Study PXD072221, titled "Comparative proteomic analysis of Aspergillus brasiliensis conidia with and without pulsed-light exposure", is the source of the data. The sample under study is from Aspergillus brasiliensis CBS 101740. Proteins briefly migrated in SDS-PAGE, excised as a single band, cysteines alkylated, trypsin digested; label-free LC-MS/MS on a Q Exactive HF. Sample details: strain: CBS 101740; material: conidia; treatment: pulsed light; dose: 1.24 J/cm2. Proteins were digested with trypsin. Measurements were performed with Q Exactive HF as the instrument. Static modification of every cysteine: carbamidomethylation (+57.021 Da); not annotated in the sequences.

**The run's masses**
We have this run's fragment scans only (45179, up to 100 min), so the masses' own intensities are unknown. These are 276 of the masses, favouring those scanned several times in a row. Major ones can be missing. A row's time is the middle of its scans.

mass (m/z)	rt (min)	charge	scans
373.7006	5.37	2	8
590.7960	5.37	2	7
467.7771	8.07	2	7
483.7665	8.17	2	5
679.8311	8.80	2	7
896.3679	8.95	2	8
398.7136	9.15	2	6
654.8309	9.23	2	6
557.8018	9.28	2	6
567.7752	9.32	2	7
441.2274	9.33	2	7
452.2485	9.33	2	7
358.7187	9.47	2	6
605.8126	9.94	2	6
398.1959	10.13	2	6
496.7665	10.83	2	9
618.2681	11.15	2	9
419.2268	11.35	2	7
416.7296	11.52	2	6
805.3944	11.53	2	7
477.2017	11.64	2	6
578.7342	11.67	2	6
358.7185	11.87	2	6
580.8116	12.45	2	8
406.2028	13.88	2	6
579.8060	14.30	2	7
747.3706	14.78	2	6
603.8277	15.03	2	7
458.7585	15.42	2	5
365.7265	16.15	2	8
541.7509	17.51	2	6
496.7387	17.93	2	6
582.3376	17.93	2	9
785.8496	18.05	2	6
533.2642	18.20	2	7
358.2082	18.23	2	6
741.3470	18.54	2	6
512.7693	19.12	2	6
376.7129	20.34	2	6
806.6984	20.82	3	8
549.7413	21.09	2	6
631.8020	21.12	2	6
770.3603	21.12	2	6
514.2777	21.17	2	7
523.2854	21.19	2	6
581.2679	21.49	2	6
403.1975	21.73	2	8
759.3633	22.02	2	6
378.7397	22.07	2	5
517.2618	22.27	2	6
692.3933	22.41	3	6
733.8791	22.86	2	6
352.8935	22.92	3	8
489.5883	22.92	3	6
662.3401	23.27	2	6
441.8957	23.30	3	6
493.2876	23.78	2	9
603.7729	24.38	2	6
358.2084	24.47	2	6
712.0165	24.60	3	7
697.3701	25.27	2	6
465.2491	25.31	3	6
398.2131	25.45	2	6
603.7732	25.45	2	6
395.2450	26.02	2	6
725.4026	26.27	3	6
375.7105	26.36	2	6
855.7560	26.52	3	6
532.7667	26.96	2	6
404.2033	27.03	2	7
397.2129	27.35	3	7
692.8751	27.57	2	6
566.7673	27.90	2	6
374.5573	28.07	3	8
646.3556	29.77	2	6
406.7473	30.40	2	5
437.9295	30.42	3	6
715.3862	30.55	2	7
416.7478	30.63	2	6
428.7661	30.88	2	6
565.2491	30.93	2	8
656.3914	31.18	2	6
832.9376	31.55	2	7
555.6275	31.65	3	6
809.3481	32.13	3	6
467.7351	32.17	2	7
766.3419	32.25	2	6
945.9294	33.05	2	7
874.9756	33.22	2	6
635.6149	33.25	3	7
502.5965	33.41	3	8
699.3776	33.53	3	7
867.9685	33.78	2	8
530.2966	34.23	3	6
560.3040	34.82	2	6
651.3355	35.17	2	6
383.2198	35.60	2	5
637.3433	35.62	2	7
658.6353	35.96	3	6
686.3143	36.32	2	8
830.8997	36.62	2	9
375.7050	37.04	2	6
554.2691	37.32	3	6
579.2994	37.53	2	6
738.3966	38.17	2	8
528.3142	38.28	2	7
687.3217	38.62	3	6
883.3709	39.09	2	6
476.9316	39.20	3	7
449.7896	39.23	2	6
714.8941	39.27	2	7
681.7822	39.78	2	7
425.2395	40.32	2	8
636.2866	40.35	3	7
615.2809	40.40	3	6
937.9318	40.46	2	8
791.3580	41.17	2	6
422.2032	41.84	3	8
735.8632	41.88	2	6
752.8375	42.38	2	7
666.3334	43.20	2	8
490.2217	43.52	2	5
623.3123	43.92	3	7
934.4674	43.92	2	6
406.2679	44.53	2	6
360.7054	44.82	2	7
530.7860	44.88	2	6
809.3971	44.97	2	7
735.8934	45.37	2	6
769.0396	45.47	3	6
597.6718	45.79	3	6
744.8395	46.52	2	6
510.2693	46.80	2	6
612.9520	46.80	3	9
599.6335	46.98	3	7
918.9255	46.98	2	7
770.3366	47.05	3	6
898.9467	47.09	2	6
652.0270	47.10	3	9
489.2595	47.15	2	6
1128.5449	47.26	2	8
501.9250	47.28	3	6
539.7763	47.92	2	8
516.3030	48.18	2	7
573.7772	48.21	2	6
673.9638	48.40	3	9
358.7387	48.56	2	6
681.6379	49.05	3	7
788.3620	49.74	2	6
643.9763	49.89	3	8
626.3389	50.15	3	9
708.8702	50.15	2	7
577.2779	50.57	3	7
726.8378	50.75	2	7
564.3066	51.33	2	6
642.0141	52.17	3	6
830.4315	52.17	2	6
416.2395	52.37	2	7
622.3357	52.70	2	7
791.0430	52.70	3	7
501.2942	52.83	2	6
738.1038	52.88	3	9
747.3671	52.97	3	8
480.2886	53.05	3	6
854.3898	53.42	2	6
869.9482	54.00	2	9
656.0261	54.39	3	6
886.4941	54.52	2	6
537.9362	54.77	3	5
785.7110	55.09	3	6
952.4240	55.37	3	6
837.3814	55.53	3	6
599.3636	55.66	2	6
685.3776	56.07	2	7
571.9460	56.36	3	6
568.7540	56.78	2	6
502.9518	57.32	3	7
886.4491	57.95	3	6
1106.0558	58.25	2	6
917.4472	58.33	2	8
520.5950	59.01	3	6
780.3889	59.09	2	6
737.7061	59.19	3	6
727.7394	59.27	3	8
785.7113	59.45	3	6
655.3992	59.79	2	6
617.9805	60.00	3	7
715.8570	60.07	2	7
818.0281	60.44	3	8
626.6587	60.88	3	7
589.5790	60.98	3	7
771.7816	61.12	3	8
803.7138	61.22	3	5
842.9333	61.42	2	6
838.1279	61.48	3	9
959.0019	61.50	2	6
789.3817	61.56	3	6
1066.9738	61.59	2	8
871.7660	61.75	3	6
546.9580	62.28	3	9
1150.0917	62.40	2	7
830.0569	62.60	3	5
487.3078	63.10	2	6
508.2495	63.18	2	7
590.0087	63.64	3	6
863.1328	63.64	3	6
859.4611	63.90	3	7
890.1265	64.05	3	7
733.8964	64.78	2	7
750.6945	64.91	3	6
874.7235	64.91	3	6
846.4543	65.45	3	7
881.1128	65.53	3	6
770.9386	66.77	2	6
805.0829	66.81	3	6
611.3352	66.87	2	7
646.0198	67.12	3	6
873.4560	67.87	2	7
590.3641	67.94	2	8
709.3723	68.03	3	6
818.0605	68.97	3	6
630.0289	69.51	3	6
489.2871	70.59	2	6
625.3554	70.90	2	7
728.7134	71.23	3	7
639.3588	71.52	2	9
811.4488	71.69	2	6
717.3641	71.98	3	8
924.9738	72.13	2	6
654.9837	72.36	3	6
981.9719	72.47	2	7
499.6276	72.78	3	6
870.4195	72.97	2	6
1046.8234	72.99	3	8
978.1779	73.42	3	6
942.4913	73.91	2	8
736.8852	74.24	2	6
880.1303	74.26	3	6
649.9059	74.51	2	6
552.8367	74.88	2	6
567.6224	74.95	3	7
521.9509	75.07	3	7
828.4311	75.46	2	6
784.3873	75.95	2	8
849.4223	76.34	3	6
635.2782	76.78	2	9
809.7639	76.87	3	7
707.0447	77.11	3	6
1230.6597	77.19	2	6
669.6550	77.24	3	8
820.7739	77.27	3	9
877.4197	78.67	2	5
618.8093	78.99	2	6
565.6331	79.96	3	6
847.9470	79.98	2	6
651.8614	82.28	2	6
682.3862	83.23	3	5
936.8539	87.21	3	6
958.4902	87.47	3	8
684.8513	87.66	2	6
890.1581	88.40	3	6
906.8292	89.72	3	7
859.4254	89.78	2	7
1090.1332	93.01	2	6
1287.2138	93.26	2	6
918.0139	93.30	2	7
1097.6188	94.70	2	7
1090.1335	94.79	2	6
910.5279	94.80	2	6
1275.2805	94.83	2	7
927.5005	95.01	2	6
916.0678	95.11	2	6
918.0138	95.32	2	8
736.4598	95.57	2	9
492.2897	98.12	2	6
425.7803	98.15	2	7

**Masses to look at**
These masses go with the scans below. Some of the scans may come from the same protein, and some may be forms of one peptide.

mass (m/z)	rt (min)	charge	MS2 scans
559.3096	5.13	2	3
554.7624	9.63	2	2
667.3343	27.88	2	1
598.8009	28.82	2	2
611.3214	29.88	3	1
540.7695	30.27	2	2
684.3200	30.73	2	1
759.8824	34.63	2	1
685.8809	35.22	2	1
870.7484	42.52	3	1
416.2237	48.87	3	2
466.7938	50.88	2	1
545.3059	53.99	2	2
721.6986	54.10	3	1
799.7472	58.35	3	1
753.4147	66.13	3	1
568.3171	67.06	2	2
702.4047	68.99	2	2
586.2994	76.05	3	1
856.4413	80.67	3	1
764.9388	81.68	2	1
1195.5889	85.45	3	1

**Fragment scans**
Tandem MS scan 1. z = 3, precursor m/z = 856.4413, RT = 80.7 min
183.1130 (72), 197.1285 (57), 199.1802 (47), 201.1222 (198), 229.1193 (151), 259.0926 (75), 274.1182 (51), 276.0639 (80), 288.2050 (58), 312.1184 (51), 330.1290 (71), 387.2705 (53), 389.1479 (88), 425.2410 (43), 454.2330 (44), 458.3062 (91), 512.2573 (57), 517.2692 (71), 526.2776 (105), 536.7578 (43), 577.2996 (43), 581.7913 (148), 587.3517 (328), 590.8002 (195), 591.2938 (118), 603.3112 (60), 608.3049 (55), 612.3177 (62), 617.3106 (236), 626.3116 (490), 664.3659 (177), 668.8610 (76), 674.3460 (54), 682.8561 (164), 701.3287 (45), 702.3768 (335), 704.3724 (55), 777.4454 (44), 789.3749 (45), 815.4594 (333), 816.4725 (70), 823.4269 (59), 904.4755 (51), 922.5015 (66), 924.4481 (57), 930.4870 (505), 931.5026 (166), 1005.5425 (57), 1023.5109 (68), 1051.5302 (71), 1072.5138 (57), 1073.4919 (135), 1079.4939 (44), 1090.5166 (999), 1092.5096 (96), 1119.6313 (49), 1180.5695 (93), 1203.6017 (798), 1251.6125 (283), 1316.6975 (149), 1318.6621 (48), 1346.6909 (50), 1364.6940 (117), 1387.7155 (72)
Fragment annotation: 201.1222: a_2+; 229.1193: b_2+; 259.0926: int(EE); 276.0639: int(CD); 288.2050: y_2+; 312.1184: int(EEA-H2O); 330.1290: int(EEA); 387.2705: y_3+; 389.1479: int(LCD); 458.3062: y_4+; 517.2692: b_9-H2O++; 526.2776: b_9++; 536.7578: y_9-H2O++; 581.7913: b_10-H2O++; 587.3517: y_5+; 590.8002: b_10++; 617.3106: b_11-H2O++; 626.3116: b_11++; 674.3460: b_12-NH3++; 682.8561: b_12++; 702.3768: y_6+; 704.3724: b_6-H2O+; 815.4594: y_7+; 823.4269: b_7+; 904.4755: b_8-H2O+; 922.5015: b_8+; 924.4481: b_16-H2O++; 930.4870: y_8+; 1051.5302: b_9+; 1072.5138: y_9-H2O+; 1073.4919: y_9-NH3+; 1090.5166: y_9+; 1180.5695: b_10+; 1203.6017: y_10+; 1251.6125: b_11+; 1316.6975: y_11+; 1346.6909: b_12-H2O+; 1364.6940: b_12+; 1387.7155: y_12+
Potential peptides:
* EVVKHETVEEAILCDIDEAVIR (prob. 99%)
From: PABS domain-containing protein (ASPBRDRAFT_194500, A0A1L9UP84)

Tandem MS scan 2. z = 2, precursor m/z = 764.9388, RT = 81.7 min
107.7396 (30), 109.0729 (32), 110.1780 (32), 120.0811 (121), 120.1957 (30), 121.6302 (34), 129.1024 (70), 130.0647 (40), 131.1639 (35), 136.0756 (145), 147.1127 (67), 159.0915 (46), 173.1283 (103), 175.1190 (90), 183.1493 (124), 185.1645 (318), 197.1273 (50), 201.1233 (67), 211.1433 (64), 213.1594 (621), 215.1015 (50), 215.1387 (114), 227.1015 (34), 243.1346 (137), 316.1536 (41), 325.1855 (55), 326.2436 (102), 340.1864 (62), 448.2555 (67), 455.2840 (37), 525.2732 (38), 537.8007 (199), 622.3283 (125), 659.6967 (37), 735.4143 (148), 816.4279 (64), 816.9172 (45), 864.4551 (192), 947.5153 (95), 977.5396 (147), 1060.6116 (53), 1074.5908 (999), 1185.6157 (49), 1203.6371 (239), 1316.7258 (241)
Fragment annotation: 120.0811: immonium F; 175.1190: y_1+; 183.1493: int(PL-CO); 185.1645: a_2+; 197.1273: int(LT-H2O); 211.1433: int(PL); 213.1594: b_2+; 215.1387: int(LT); 227.1015: int(EP); 243.1346: int(IE); 326.2436: b_3+; 340.1864: int(IEP); 455.2840: b_4+; 537.8007: y_9++; 622.3283: y_5+; 735.4143: y_6+; 864.4551: y_7+; 977.5396: y_8+; 1074.5908: y_9+; 1185.6157: y_10-H2O+; 1203.6371: y_10+; 1316.7258: y_11+
Potential peptides:
* IVIEPLELTQAFR (prob. 99%)
From: NADH:ubiquinone oxidoreductase 30kDa subunit domain-containing protein (ASPBRDRAFT_71245, A0A1L9V1Z9)

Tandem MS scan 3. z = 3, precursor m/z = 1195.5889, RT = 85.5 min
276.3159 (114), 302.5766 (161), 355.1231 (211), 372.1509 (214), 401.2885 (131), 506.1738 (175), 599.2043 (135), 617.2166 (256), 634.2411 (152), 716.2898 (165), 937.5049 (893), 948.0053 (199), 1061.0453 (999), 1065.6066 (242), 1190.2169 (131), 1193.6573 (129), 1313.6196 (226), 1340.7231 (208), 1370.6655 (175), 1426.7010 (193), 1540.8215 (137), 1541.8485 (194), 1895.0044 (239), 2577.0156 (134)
Fragment annotation: 355.1231: b_3-NH3+; 372.1509: b_3+; 401.2885: y_3+; 617.2166: b_5-NH3+; 634.2411: b_5+; 716.2898: b_6-NH3+; 937.5049: y_7+; 948.0053: y_16++; 1061.0453: y_18++; 1065.6066: y_8+; 1193.6573: y_9+; 1313.6196: y_23++; 1340.7231: y_10+; 1426.7010: y_25++; 1540.8215: y_12+; 1895.0044: y_16+
Potential peptides:
* QNEFDVIITDSSDPEGPAESLFQKPYFELLR (prob. 90%)
From: PABS domain-containing protein (ASPBRDRAFT_194500, A0A1L9UP84)

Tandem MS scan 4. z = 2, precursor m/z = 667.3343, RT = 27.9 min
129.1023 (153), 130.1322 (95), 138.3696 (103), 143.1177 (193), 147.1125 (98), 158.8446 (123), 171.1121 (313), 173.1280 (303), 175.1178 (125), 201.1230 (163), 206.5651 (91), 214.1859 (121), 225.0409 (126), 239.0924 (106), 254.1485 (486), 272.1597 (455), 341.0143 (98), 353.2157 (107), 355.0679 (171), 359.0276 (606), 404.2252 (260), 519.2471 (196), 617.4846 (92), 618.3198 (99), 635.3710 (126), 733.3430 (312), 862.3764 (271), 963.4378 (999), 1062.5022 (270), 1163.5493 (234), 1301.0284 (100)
Fragment annotation: 143.1177: a_2+; 171.1121: b_2+; 173.1280: int(TV-CO); 175.1178: y_1+; 201.1230: int(TV); 254.1485: b_3-H2O+; 272.1597: b_3+; 353.2157: b_4-H2O+; 404.2252: y_4+; 519.2471: y_5+; 618.3198: y_6+; 733.3430: y_7+; 862.3764: y_8+; 963.4378: y_9+; 1062.5022: y_10+; 1163.5493: y_11+
Potential peptides:
* VATVTEDVDSAAR (prob. 99%)
From: Sulfite reductase [NADPH] subunit beta (ASPBRDRAFT_78793, A0A1L9U588)

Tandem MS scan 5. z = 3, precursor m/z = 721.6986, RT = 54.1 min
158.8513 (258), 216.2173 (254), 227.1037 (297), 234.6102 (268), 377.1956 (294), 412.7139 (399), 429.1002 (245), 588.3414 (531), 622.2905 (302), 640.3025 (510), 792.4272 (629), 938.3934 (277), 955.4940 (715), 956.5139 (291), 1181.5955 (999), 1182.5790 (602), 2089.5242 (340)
Fragment annotation: 377.1956: b_8++; 412.7139: b_9++; 588.3414: y_6+; 622.2905: b_7-H2O+; 640.3025: b_7+; 792.4272: y_8+; 955.4940: y_9+; 1181.5955: y_11+
Potential peptides:
* HAGVSSTIAASPEYGFGALTAR (prob. 90%)
From: Sulfite reductase [NADPH] subunit beta (ASPBRDRAFT_78793, A0A1L9U588)

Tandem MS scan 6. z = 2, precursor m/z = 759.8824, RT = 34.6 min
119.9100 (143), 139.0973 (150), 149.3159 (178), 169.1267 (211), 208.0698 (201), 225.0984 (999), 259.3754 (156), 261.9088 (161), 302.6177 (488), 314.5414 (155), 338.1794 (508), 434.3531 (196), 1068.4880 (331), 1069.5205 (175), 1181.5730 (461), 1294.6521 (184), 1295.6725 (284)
Fragment annotation: 225.0984: b_2+; 338.1794: b_3+; 1068.4880: y_9+; 1181.5730: y_10+; 1294.6521: y_11+
Potential peptides:
* SHILNTYDEALSR (prob. 90%)
From: EF-hand domain-containing protein (ASPBRDRAFT_167786, A0A1L9V2R1)

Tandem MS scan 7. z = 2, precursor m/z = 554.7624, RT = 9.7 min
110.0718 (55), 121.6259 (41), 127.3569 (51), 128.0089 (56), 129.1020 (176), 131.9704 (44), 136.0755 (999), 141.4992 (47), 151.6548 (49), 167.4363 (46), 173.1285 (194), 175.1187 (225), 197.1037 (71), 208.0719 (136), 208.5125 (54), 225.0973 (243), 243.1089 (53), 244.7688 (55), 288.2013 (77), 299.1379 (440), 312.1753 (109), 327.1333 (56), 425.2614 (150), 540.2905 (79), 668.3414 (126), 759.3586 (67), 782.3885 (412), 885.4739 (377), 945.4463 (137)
Fragment annotation: 110.0718: immonium H; 136.0755: immonium Y; 175.1187: y_1+; 243.1089: int(NQ); 299.1379: a_2+; 312.1753: y_2+; 327.1333: b_2+; 425.2614: y_3+; 540.2905: y_4+; 668.3414: y_5+; 782.3885: y_6+; 945.4463: y_7+
Potential peptides:
* YYNQDIHR (prob. 99%)
From: PABS domain-containing protein (ASPBRDRAFT_194500, A0A1L9UP84)

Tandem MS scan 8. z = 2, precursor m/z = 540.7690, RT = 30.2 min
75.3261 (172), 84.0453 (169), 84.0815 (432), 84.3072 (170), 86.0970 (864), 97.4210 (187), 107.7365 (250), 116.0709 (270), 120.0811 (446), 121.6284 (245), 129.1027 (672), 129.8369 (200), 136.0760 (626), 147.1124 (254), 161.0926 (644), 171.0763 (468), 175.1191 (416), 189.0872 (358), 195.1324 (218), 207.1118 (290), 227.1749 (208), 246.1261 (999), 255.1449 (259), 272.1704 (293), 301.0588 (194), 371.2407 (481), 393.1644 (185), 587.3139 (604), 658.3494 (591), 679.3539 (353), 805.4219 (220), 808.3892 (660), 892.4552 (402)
Fragment annotation: 120.0811: immonium F; 161.0926: a_2+; 171.0763: b_2-H2O+; 175.1191: y_1+; 189.0872: b_2+; 255.1449: y_2-NH3+; 272.1704: y_2+; 371.2407: y_3+; 587.3139: y_5+; 658.3494: y_6+; 805.4219: y_7+; 892.4552: y_8+
Potential peptides:
* STSFATDVPR (prob. 99%)
From: Sulfite reductase [NADPH] subunit beta (ASPBRDRAFT_78793, A0A1L9U588)

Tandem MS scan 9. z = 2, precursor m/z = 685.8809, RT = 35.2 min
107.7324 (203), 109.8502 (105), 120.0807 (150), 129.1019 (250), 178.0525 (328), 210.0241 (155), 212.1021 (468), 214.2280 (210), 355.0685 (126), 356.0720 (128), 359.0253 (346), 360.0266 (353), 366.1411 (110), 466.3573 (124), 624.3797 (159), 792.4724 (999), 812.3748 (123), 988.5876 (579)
Fragment annotation: 366.1411: b_4-NH3+; 624.3797: y_6+; 792.4724: y_8+; 988.5876: y_10+
Potential peptides:
* GNPNPVPAPAPAIR (prob. 60%)
From: Tryptophan--tRNA ligase, cytoplasmic (ASPBRDRAFT_130929, A0A1L9UCY0), if the peptide is right

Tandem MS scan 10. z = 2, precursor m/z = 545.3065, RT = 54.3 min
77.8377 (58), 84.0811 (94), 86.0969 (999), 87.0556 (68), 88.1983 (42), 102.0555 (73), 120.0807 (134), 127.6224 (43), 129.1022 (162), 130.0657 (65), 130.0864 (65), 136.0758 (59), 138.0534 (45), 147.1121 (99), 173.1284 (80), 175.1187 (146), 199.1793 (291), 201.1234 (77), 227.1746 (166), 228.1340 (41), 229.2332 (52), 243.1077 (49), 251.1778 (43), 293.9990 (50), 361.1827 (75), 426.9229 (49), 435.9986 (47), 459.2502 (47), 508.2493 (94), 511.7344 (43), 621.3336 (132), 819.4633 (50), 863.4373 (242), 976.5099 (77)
Fragment annotation: 86.0969: immonium L/I; 87.0556: immonium N; 102.0555: immonium E; 120.0807: immonium F; 175.1187: y_1+; 199.1793: a_2+; 227.1746: b_2+; 228.1340: int(LN); 243.1077: int(NQ); 361.1827: y_3+; 508.2493: y_4+; 621.3336: y_5+; 863.4373: y_7+; 976.5099: y_8+
Potential peptides:
* ILNQLFGER (prob. 99%)
From: Sulfite reductase [NADPH] subunit beta (ASPBRDRAFT_78793, A0A1L9U588)

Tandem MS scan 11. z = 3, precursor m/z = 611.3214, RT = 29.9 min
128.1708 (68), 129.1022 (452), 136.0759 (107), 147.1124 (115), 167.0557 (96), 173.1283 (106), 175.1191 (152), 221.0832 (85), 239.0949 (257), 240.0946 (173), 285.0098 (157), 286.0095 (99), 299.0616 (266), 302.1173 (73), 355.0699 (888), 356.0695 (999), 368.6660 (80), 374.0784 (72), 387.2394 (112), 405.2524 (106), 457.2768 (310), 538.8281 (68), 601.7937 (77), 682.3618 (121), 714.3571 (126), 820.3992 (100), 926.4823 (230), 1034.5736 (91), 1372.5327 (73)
Fragment annotation: 129.1022: y_1-H2O+; 136.0759: immonium Y; 147.1124: y_1+; 387.2394: b_3-H2O+; 405.2524: b_3+; 457.2768: y_4+; 682.3618: y_13-CH4SO++; 714.3571: y_13++; 926.4823: y_8+
Potential peptides:
* KYLPGM(+15.99)SIGFQHPNVK (prob. 90%)
From: PABS domain-containing protein (ASPBRDRAFT_194500, A0A1L9UP84)

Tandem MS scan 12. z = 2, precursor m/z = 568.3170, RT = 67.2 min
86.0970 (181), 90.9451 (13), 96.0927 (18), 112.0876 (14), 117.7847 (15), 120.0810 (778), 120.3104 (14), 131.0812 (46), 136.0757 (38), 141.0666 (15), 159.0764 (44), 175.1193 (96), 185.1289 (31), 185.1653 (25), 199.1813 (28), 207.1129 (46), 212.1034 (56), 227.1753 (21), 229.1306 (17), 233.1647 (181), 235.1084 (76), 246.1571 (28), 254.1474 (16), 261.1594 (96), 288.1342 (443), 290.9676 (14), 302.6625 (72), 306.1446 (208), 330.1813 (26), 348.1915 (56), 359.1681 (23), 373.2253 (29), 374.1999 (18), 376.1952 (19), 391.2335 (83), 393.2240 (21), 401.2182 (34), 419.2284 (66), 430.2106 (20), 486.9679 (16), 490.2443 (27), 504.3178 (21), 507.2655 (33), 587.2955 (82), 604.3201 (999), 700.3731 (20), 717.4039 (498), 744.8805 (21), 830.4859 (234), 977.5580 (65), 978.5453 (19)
Fragment annotation: 86.0970: immonium L/I; 112.0876: immonium R-NH3; 120.0810: immonium F; 131.0812: a_2+; 141.0666: b_2-H2O+; 159.0764: b_2+; 175.1193: y_1+; 199.1813: int(IL-CO); 207.1129: int(SF-CO); 212.1034: int(PN); 227.1753: int(IL); 229.1306: y_2-NH3+; 233.1647: int(FI-CO); 235.1084: int(SF); 246.1571: y_2+; 261.1594: int(FI); 288.1342: b_3-H2O+; 302.6625: y_5++; 306.1446: b_3+; 330.1813: int(SFI-H2O); 348.1915: int(SFI); 359.1681: int(PNF); 376.1952: y_3-NH3+; 391.2335: a_4+; 393.2240: y_3+; 401.2182: b_4-H2O+; 419.2284: b_4+; 430.2106: int(PNFA); 490.2443: y_4-NH3+; 507.2655: y_4+; 587.2955: y_5-NH3+; 604.3201: y_5+; 700.3731: y_6-NH3+; 717.4039: y_6+; 830.4859: y_7+; 977.5580: y_8+
Potential peptides:
* ASFILPNFAR (prob. 99%)
From: PABS domain-containing protein (ASPBRDRAFT_194500, A0A1L9UP84)

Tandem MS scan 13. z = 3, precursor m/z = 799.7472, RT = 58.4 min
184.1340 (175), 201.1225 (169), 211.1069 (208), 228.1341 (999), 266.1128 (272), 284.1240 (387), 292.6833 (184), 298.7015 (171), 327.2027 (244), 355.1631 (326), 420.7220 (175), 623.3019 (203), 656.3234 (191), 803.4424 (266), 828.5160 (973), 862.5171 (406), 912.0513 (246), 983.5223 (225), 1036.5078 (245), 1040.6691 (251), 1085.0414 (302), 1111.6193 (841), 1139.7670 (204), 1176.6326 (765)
Fragment annotation: 211.1069: b_2-NH3+; 228.1341: b_2+; 327.2027: b_3+; 803.4424: y_7+; 1085.0414: y_20++; 1176.6326: y_10+
Potential peptides:
* VQVAGDAVVDHEPLYGPTYLPR selected as M+1 (prob. 60%)
From: Sulfite reductase [NADPH] subunit beta (ASPBRDRAFT_78793, A0A1L9U588), if the peptide is right

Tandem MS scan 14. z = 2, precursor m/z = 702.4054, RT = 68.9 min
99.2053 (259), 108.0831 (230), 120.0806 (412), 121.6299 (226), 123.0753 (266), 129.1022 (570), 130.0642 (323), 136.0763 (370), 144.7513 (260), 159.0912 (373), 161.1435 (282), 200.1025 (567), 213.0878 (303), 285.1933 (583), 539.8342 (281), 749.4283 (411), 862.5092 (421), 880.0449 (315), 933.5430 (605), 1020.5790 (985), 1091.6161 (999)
Fragment annotation: 136.0763: immonium Y; 200.1025: b_3+; 749.4283: y_6+; 862.5092: y_7+; 933.5430: y_8+; 1020.5790: y_9+; 1091.6161: y_10+
Potential peptides:
* AGAIASAIYQGLIR (prob. 90%)
From: Complex III subunit 9 (ASPBRDRAFT_141423, A0A1L9V1A4)

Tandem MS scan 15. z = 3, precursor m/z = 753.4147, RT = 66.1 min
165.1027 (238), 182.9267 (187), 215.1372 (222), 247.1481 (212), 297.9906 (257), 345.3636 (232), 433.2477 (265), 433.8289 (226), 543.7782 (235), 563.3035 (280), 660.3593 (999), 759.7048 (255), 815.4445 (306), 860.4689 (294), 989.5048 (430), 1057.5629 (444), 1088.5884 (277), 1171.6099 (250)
Fragment annotation: 433.2477: b_3+; 563.3035: y_5+; 660.3593: y_6+; 815.4445: b_6+; 860.4689: y_8+; 989.5048: y_9+; 1057.5629: b_9+; 1088.5884: y_10+
Potential peptides:
* LYRPWVGGQIVESIPSSIEK (prob. 90%)
From: Sulfite reductase [NADPH] subunit beta (ASPBRDRAFT_78793, A0A1L9U588)

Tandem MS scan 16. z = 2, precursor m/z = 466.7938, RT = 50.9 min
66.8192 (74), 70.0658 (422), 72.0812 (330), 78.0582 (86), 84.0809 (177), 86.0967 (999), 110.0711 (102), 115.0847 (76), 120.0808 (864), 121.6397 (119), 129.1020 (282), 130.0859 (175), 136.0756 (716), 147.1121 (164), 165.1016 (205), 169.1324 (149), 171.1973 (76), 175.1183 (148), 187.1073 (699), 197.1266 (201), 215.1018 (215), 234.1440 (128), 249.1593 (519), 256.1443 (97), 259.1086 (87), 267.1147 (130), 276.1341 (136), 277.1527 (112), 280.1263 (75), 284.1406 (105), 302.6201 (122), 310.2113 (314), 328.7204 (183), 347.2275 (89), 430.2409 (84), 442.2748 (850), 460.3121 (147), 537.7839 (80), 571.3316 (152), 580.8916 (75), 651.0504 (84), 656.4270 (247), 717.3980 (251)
Fragment annotation: 70.0658: immonium P; 72.0812: immonium V; 84.0809: immonium K-NH3; 86.0967: immonium L/I; 129.1020: y_1-H2O+; 130.0859: y_1-NH3+; 136.0756: immonium Y; 147.1121: y_1+; 169.1324: int(PV-CO); 197.1266: int(PV); 234.1440: y_2+; 249.1593: a_2+; 277.1527: b_2+; 310.2113: int(LPV); 328.7204: y_6++; 347.2275: y_3+; 460.3121: y_4+; 656.4270: y_6+
Potential peptides:
* YLPVLISK (prob. 99%)
From: Sulfite reductase [NADPH] subunit beta (ASPBRDRAFT_78793, A0A1L9U588)

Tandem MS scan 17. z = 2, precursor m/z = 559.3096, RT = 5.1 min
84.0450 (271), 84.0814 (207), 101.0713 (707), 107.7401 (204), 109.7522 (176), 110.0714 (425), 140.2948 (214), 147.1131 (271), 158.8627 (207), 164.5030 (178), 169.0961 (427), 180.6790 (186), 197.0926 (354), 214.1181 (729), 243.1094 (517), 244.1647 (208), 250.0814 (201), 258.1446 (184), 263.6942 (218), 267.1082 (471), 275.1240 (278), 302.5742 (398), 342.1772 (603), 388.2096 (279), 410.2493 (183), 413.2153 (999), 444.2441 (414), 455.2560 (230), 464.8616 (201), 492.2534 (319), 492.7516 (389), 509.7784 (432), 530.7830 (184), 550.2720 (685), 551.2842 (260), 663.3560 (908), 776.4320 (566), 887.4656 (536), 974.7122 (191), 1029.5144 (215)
Fragment annotation: 84.0450: immonium E-H2O; 84.0814: immonium K-NH3; 101.0713: immonium Q; 110.0714: immonium H; 147.1131: y_1+; 197.0926: b_2-NH3+; 214.1181: b_2+; 243.1094: int(NQ); 258.1446: y_2-H2O+; 267.1082: int(HE); 275.1240: int(HH); 342.1772: b_3+; 388.2096: int(LHH); 413.2153: y_3+; 444.2441: y_7-NH3++; 455.2560: b_4+; 509.7784: y_8++; 550.2720: y_4+; 663.3560: y_5+; 776.4320: y_6+; 887.4656: y_7-NH3+
Potential peptides:
* VNQILHHEK (prob. 99%)
From: PABS domain-containing protein (ASPBRDRAFT_194500, A0A1L9UP84)

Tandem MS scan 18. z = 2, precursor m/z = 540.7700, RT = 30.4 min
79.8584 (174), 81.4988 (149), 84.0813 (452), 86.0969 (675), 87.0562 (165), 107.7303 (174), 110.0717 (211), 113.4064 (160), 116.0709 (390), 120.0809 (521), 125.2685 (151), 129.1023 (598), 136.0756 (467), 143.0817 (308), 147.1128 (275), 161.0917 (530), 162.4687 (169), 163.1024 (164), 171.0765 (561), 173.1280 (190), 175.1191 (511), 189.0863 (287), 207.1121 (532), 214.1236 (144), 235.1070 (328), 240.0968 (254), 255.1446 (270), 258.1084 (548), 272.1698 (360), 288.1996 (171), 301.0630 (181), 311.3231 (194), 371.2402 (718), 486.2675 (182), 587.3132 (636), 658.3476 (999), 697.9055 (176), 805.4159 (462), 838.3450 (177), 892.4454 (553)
The same precursor as scan 8 and at about the same time. Recurring here: that scan's b_2+, y_1+, y_2+, y_3+, y_5+, y_6+, y_7+ and y_8+.
Fragment annotation: 120.0809: immonium F; 161.0917: a_2+; 171.0765: b_2-H2O+; 175.1191: y_1+; 189.0863: b_2+; 207.1121: int(SF-CO); 235.1070: int(SF); 255.1446: y_2-NH3+; 258.1084: b_3-H2O+; 272.1698: y_2+; 371.2402: y_3+; 486.2675: y_4+; 587.3132: y_5+; 658.3476: y_6+; 805.4159: y_7+; 892.4454: y_8+
Potential peptides:
* STSFATDVPR (prob. 99%)
From: Sulfite reductase [NADPH] subunit beta (ASPBRDRAFT_78793, A0A1L9U588)

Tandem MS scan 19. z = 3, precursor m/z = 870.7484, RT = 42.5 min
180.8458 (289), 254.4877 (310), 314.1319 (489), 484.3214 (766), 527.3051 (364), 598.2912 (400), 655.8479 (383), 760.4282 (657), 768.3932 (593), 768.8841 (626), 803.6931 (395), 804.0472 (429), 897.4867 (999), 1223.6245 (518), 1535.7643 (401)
Fragment annotation: 314.1319: int(PES); 484.3214: y_4+; 760.4282: y_6+; 768.3932: y_13++; 897.4867: y_7+; 1535.7643: y_13+
Potential peptides:
* AQKGEDEDEAPESPEVHFEPVIR selected as M+2 (prob. 60%)
From: Uncharacterized protein (ASPBRDRAFT_133784, A0A1L9U927), if the peptide is right

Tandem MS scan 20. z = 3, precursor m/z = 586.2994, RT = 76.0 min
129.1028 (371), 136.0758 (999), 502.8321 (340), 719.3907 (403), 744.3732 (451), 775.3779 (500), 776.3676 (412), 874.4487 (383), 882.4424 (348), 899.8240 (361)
Fragment annotation: 136.0758: immonium Y; 719.3907: y_6+; 775.3779: b_6+; 874.4487: b_7+; 882.4424: y_7+
Potential peptides:
* DQRFEVVYNMLSVR selected as M+1 (prob. 60%)
From: NADH:ubiquinone oxidoreductase 30kDa subunit domain-containing protein (ASPBRDRAFT_71245, A0A1L9V1Z9), if the peptide is right

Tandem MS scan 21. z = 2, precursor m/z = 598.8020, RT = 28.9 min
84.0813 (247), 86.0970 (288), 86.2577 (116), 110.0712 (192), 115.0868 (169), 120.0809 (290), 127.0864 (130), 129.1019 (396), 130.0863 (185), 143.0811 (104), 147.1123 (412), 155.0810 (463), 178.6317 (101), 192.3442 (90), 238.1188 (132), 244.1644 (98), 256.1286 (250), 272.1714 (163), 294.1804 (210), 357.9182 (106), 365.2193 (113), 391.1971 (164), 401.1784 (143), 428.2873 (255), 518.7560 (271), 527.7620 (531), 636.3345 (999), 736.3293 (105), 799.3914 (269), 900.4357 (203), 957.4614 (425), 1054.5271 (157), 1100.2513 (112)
Fragment annotation: 84.0813: immonium K-NH3; 115.0868: a_2+; 120.0809: immonium F; 127.0864: int(PG-CO); 129.1019: y_1-H2O+; 130.0863: y_1-NH3+; 143.0811: b_2+; 147.1123: y_1+; 155.0810: int(PG); 238.1188: int(PGT-H2O); 256.1286: int(PGT); 294.1804: y_2+; 365.2193: y_3+; 391.1971: y_7-H2O++; 518.7560: y_10-H2O++; 527.7620: y_10++; 636.3345: y_6+; 799.3914: y_7+; 900.4357: y_8+; 957.4614: y_9+; 1054.5271: y_10+
Potential peptides:
* AAPGTYPSSAFK (prob. 99%)
From: RNA polymerase II degradation factor 1 (ASPBRDRAFT_117017, A0A1L9UWI9)

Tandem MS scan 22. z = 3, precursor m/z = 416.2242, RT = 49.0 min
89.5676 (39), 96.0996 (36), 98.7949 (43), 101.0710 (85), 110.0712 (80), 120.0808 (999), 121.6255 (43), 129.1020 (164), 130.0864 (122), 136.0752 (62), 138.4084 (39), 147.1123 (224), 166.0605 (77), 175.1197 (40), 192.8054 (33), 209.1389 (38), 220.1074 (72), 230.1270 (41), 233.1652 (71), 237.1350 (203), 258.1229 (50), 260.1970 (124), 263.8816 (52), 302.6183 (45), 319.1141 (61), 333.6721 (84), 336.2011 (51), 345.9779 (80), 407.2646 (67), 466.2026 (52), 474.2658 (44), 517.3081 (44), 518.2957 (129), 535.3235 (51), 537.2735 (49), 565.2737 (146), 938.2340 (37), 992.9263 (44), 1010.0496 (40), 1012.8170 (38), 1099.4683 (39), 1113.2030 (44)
Fragment annotation: 101.0710: immonium Q; 110.0712: immonium H; 120.0808: immonium F; 129.1020: y_1-H2O+; 130.0864: y_1-NH3+; 147.1123: y_1+; 209.1389: a_2+; 237.1350: b_2+; 260.1970: y_2+; 336.2011: b_3+; 407.2646: y_3+; 518.2957: y_4-NH3+; 535.3235: y_4+; 537.2735: a_6+; 565.2737: b_6+
Potential peptides:
* VHVGDGFQFLK (prob. 99%)
From: PABS domain-containing protein (ASPBRDRAFT_194500, A0A1L9UP84)

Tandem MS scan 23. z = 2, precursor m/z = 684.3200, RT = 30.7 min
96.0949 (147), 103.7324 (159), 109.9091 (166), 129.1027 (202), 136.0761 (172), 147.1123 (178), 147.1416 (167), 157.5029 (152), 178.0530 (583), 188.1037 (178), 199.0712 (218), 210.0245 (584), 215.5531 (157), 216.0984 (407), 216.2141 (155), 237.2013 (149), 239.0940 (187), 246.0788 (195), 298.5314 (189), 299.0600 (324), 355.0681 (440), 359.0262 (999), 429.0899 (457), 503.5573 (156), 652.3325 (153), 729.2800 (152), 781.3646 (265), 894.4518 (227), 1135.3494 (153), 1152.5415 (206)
Fragment annotation: 129.1027: y_1-H2O+; 147.1123: y_1+; 188.1037: a_2+; 199.0712: b_2-NH3+; 216.0984: b_2+; 652.3325: y_5+; 781.3646: y_6+; 894.4518: y_7+; 1152.5415: y_9+
Potential peptides:
* TNEELEEQTFK (prob. 99%)
From: Uncharacterized protein (ASPBRDRAFT_133784, A0A1L9U927)

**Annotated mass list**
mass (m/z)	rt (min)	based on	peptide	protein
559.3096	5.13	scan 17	VNQILHHEK	PABS domain-containing protein (A0A1L9UP84)
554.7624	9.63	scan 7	YYNQDIHR	PABS domain-containing protein (A0A1L9UP84)
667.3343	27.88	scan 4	VATVTEDVDSAAR	Sulfite reductase [NADPH] subunit beta (A0A1L9U588)
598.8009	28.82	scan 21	AAPGTYPSSAFK	RNA polymerase II degradation factor 1 (A0A1L9UWI9)
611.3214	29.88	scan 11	KYLPGM(+15.99)SIGFQHPNVK	PABS domain-containing protein (A0A1L9UP84)
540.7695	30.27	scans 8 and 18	STSFATDVPR	Sulfite reductase [NADPH] subunit beta (A0A1L9U588)
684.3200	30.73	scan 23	TNEELEEQTFK	Uncharacterized protein (A0A1L9U927)
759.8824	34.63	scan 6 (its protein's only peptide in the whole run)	SHILNTYDEALSR	EF-hand domain-containing protein (A0A1L9V2R1) (rests on one peptide)
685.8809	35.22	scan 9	GNPNPVPAPAPAIR (uncertain)	Tryptophan--tRNA ligase, cytoplasmic (A0A1L9UCY0), if the peptide is right
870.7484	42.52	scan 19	AQKGEDEDEAPESPEVHFEPVIR selected as M+2 (uncertain)	Uncharacterized protein (A0A1L9U927), if the peptide is right
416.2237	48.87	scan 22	VHVGDGFQFLK	PABS domain-containing protein (A0A1L9UP84)
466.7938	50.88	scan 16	YLPVLISK	Sulfite reductase [NADPH] subunit beta (A0A1L9U588)
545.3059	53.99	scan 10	ILNQLFGER	Sulfite reductase [NADPH] subunit beta (A0A1L9U588)
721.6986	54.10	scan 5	HAGVSSTIAASPEYGFGALTAR	Sulfite reductase [NADPH] subunit beta (A0A1L9U588)
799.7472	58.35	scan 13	VQVAGDAVVDHEPLYGPTYLPR selected as M+1 (uncertain)	Sulfite reductase [NADPH] subunit beta (A0A1L9U588), if the peptide is right
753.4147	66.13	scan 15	LYRPWVGGQIVESIPSSIEK	Sulfite reductase [NADPH] subunit beta (A0A1L9U588)
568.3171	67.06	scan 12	ASFILPNFAR	PABS domain-containing protein (A0A1L9UP84)
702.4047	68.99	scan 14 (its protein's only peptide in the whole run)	AGAIASAIYQGLIR	Complex III subunit 9 (A0A1L9V1A4) (rests on one peptide)
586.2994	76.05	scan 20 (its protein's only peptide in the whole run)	DQRFEVVYNMLSVR selected as M+1 (uncertain)	NADH:ubiquinone oxidoreductase 30kDa subunit domain-containing protein (A0A1L9V1Z9), if the peptide is right (rests on one peptide)
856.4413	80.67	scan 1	EVVKHETVEEAILCDIDEAVIR	PABS domain-containing protein (A0A1L9UP84)
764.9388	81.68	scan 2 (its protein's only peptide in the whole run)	IVIEPLELTQAFR	NADH:ubiquinone oxidoreductase 30kDa subunit domain-containing protein (A0A1L9V1Z9) (rests on one peptide)
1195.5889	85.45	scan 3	QNEFDVIITDSSDPEGPAESLFQKPYFELLR	PABS domain-containing protein (A0A1L9UP84)

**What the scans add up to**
- Scans 1, 3, 7, 11, 12, 17 and 22: 7 peptides of PABS domain-containing protein (ASPBRDRAFT_194500, A0A1L9UP84). These scans cover residues 30-38, 103-124, 128-154, 157-187 and 271-288 of its 293 residues.
- Scans 4, 5, 8, 10, 15, 16 and 18: 6 peptides of Sulfite reductase [NADPH] subunit beta (ASPBRDRAFT_78793, A0A1L9U588). These scans cover residues 211-223, 348-367, 461-469, 480-501, 518-527 and 1394-1401 of its 1527 residues. Scan 13 may belong here too.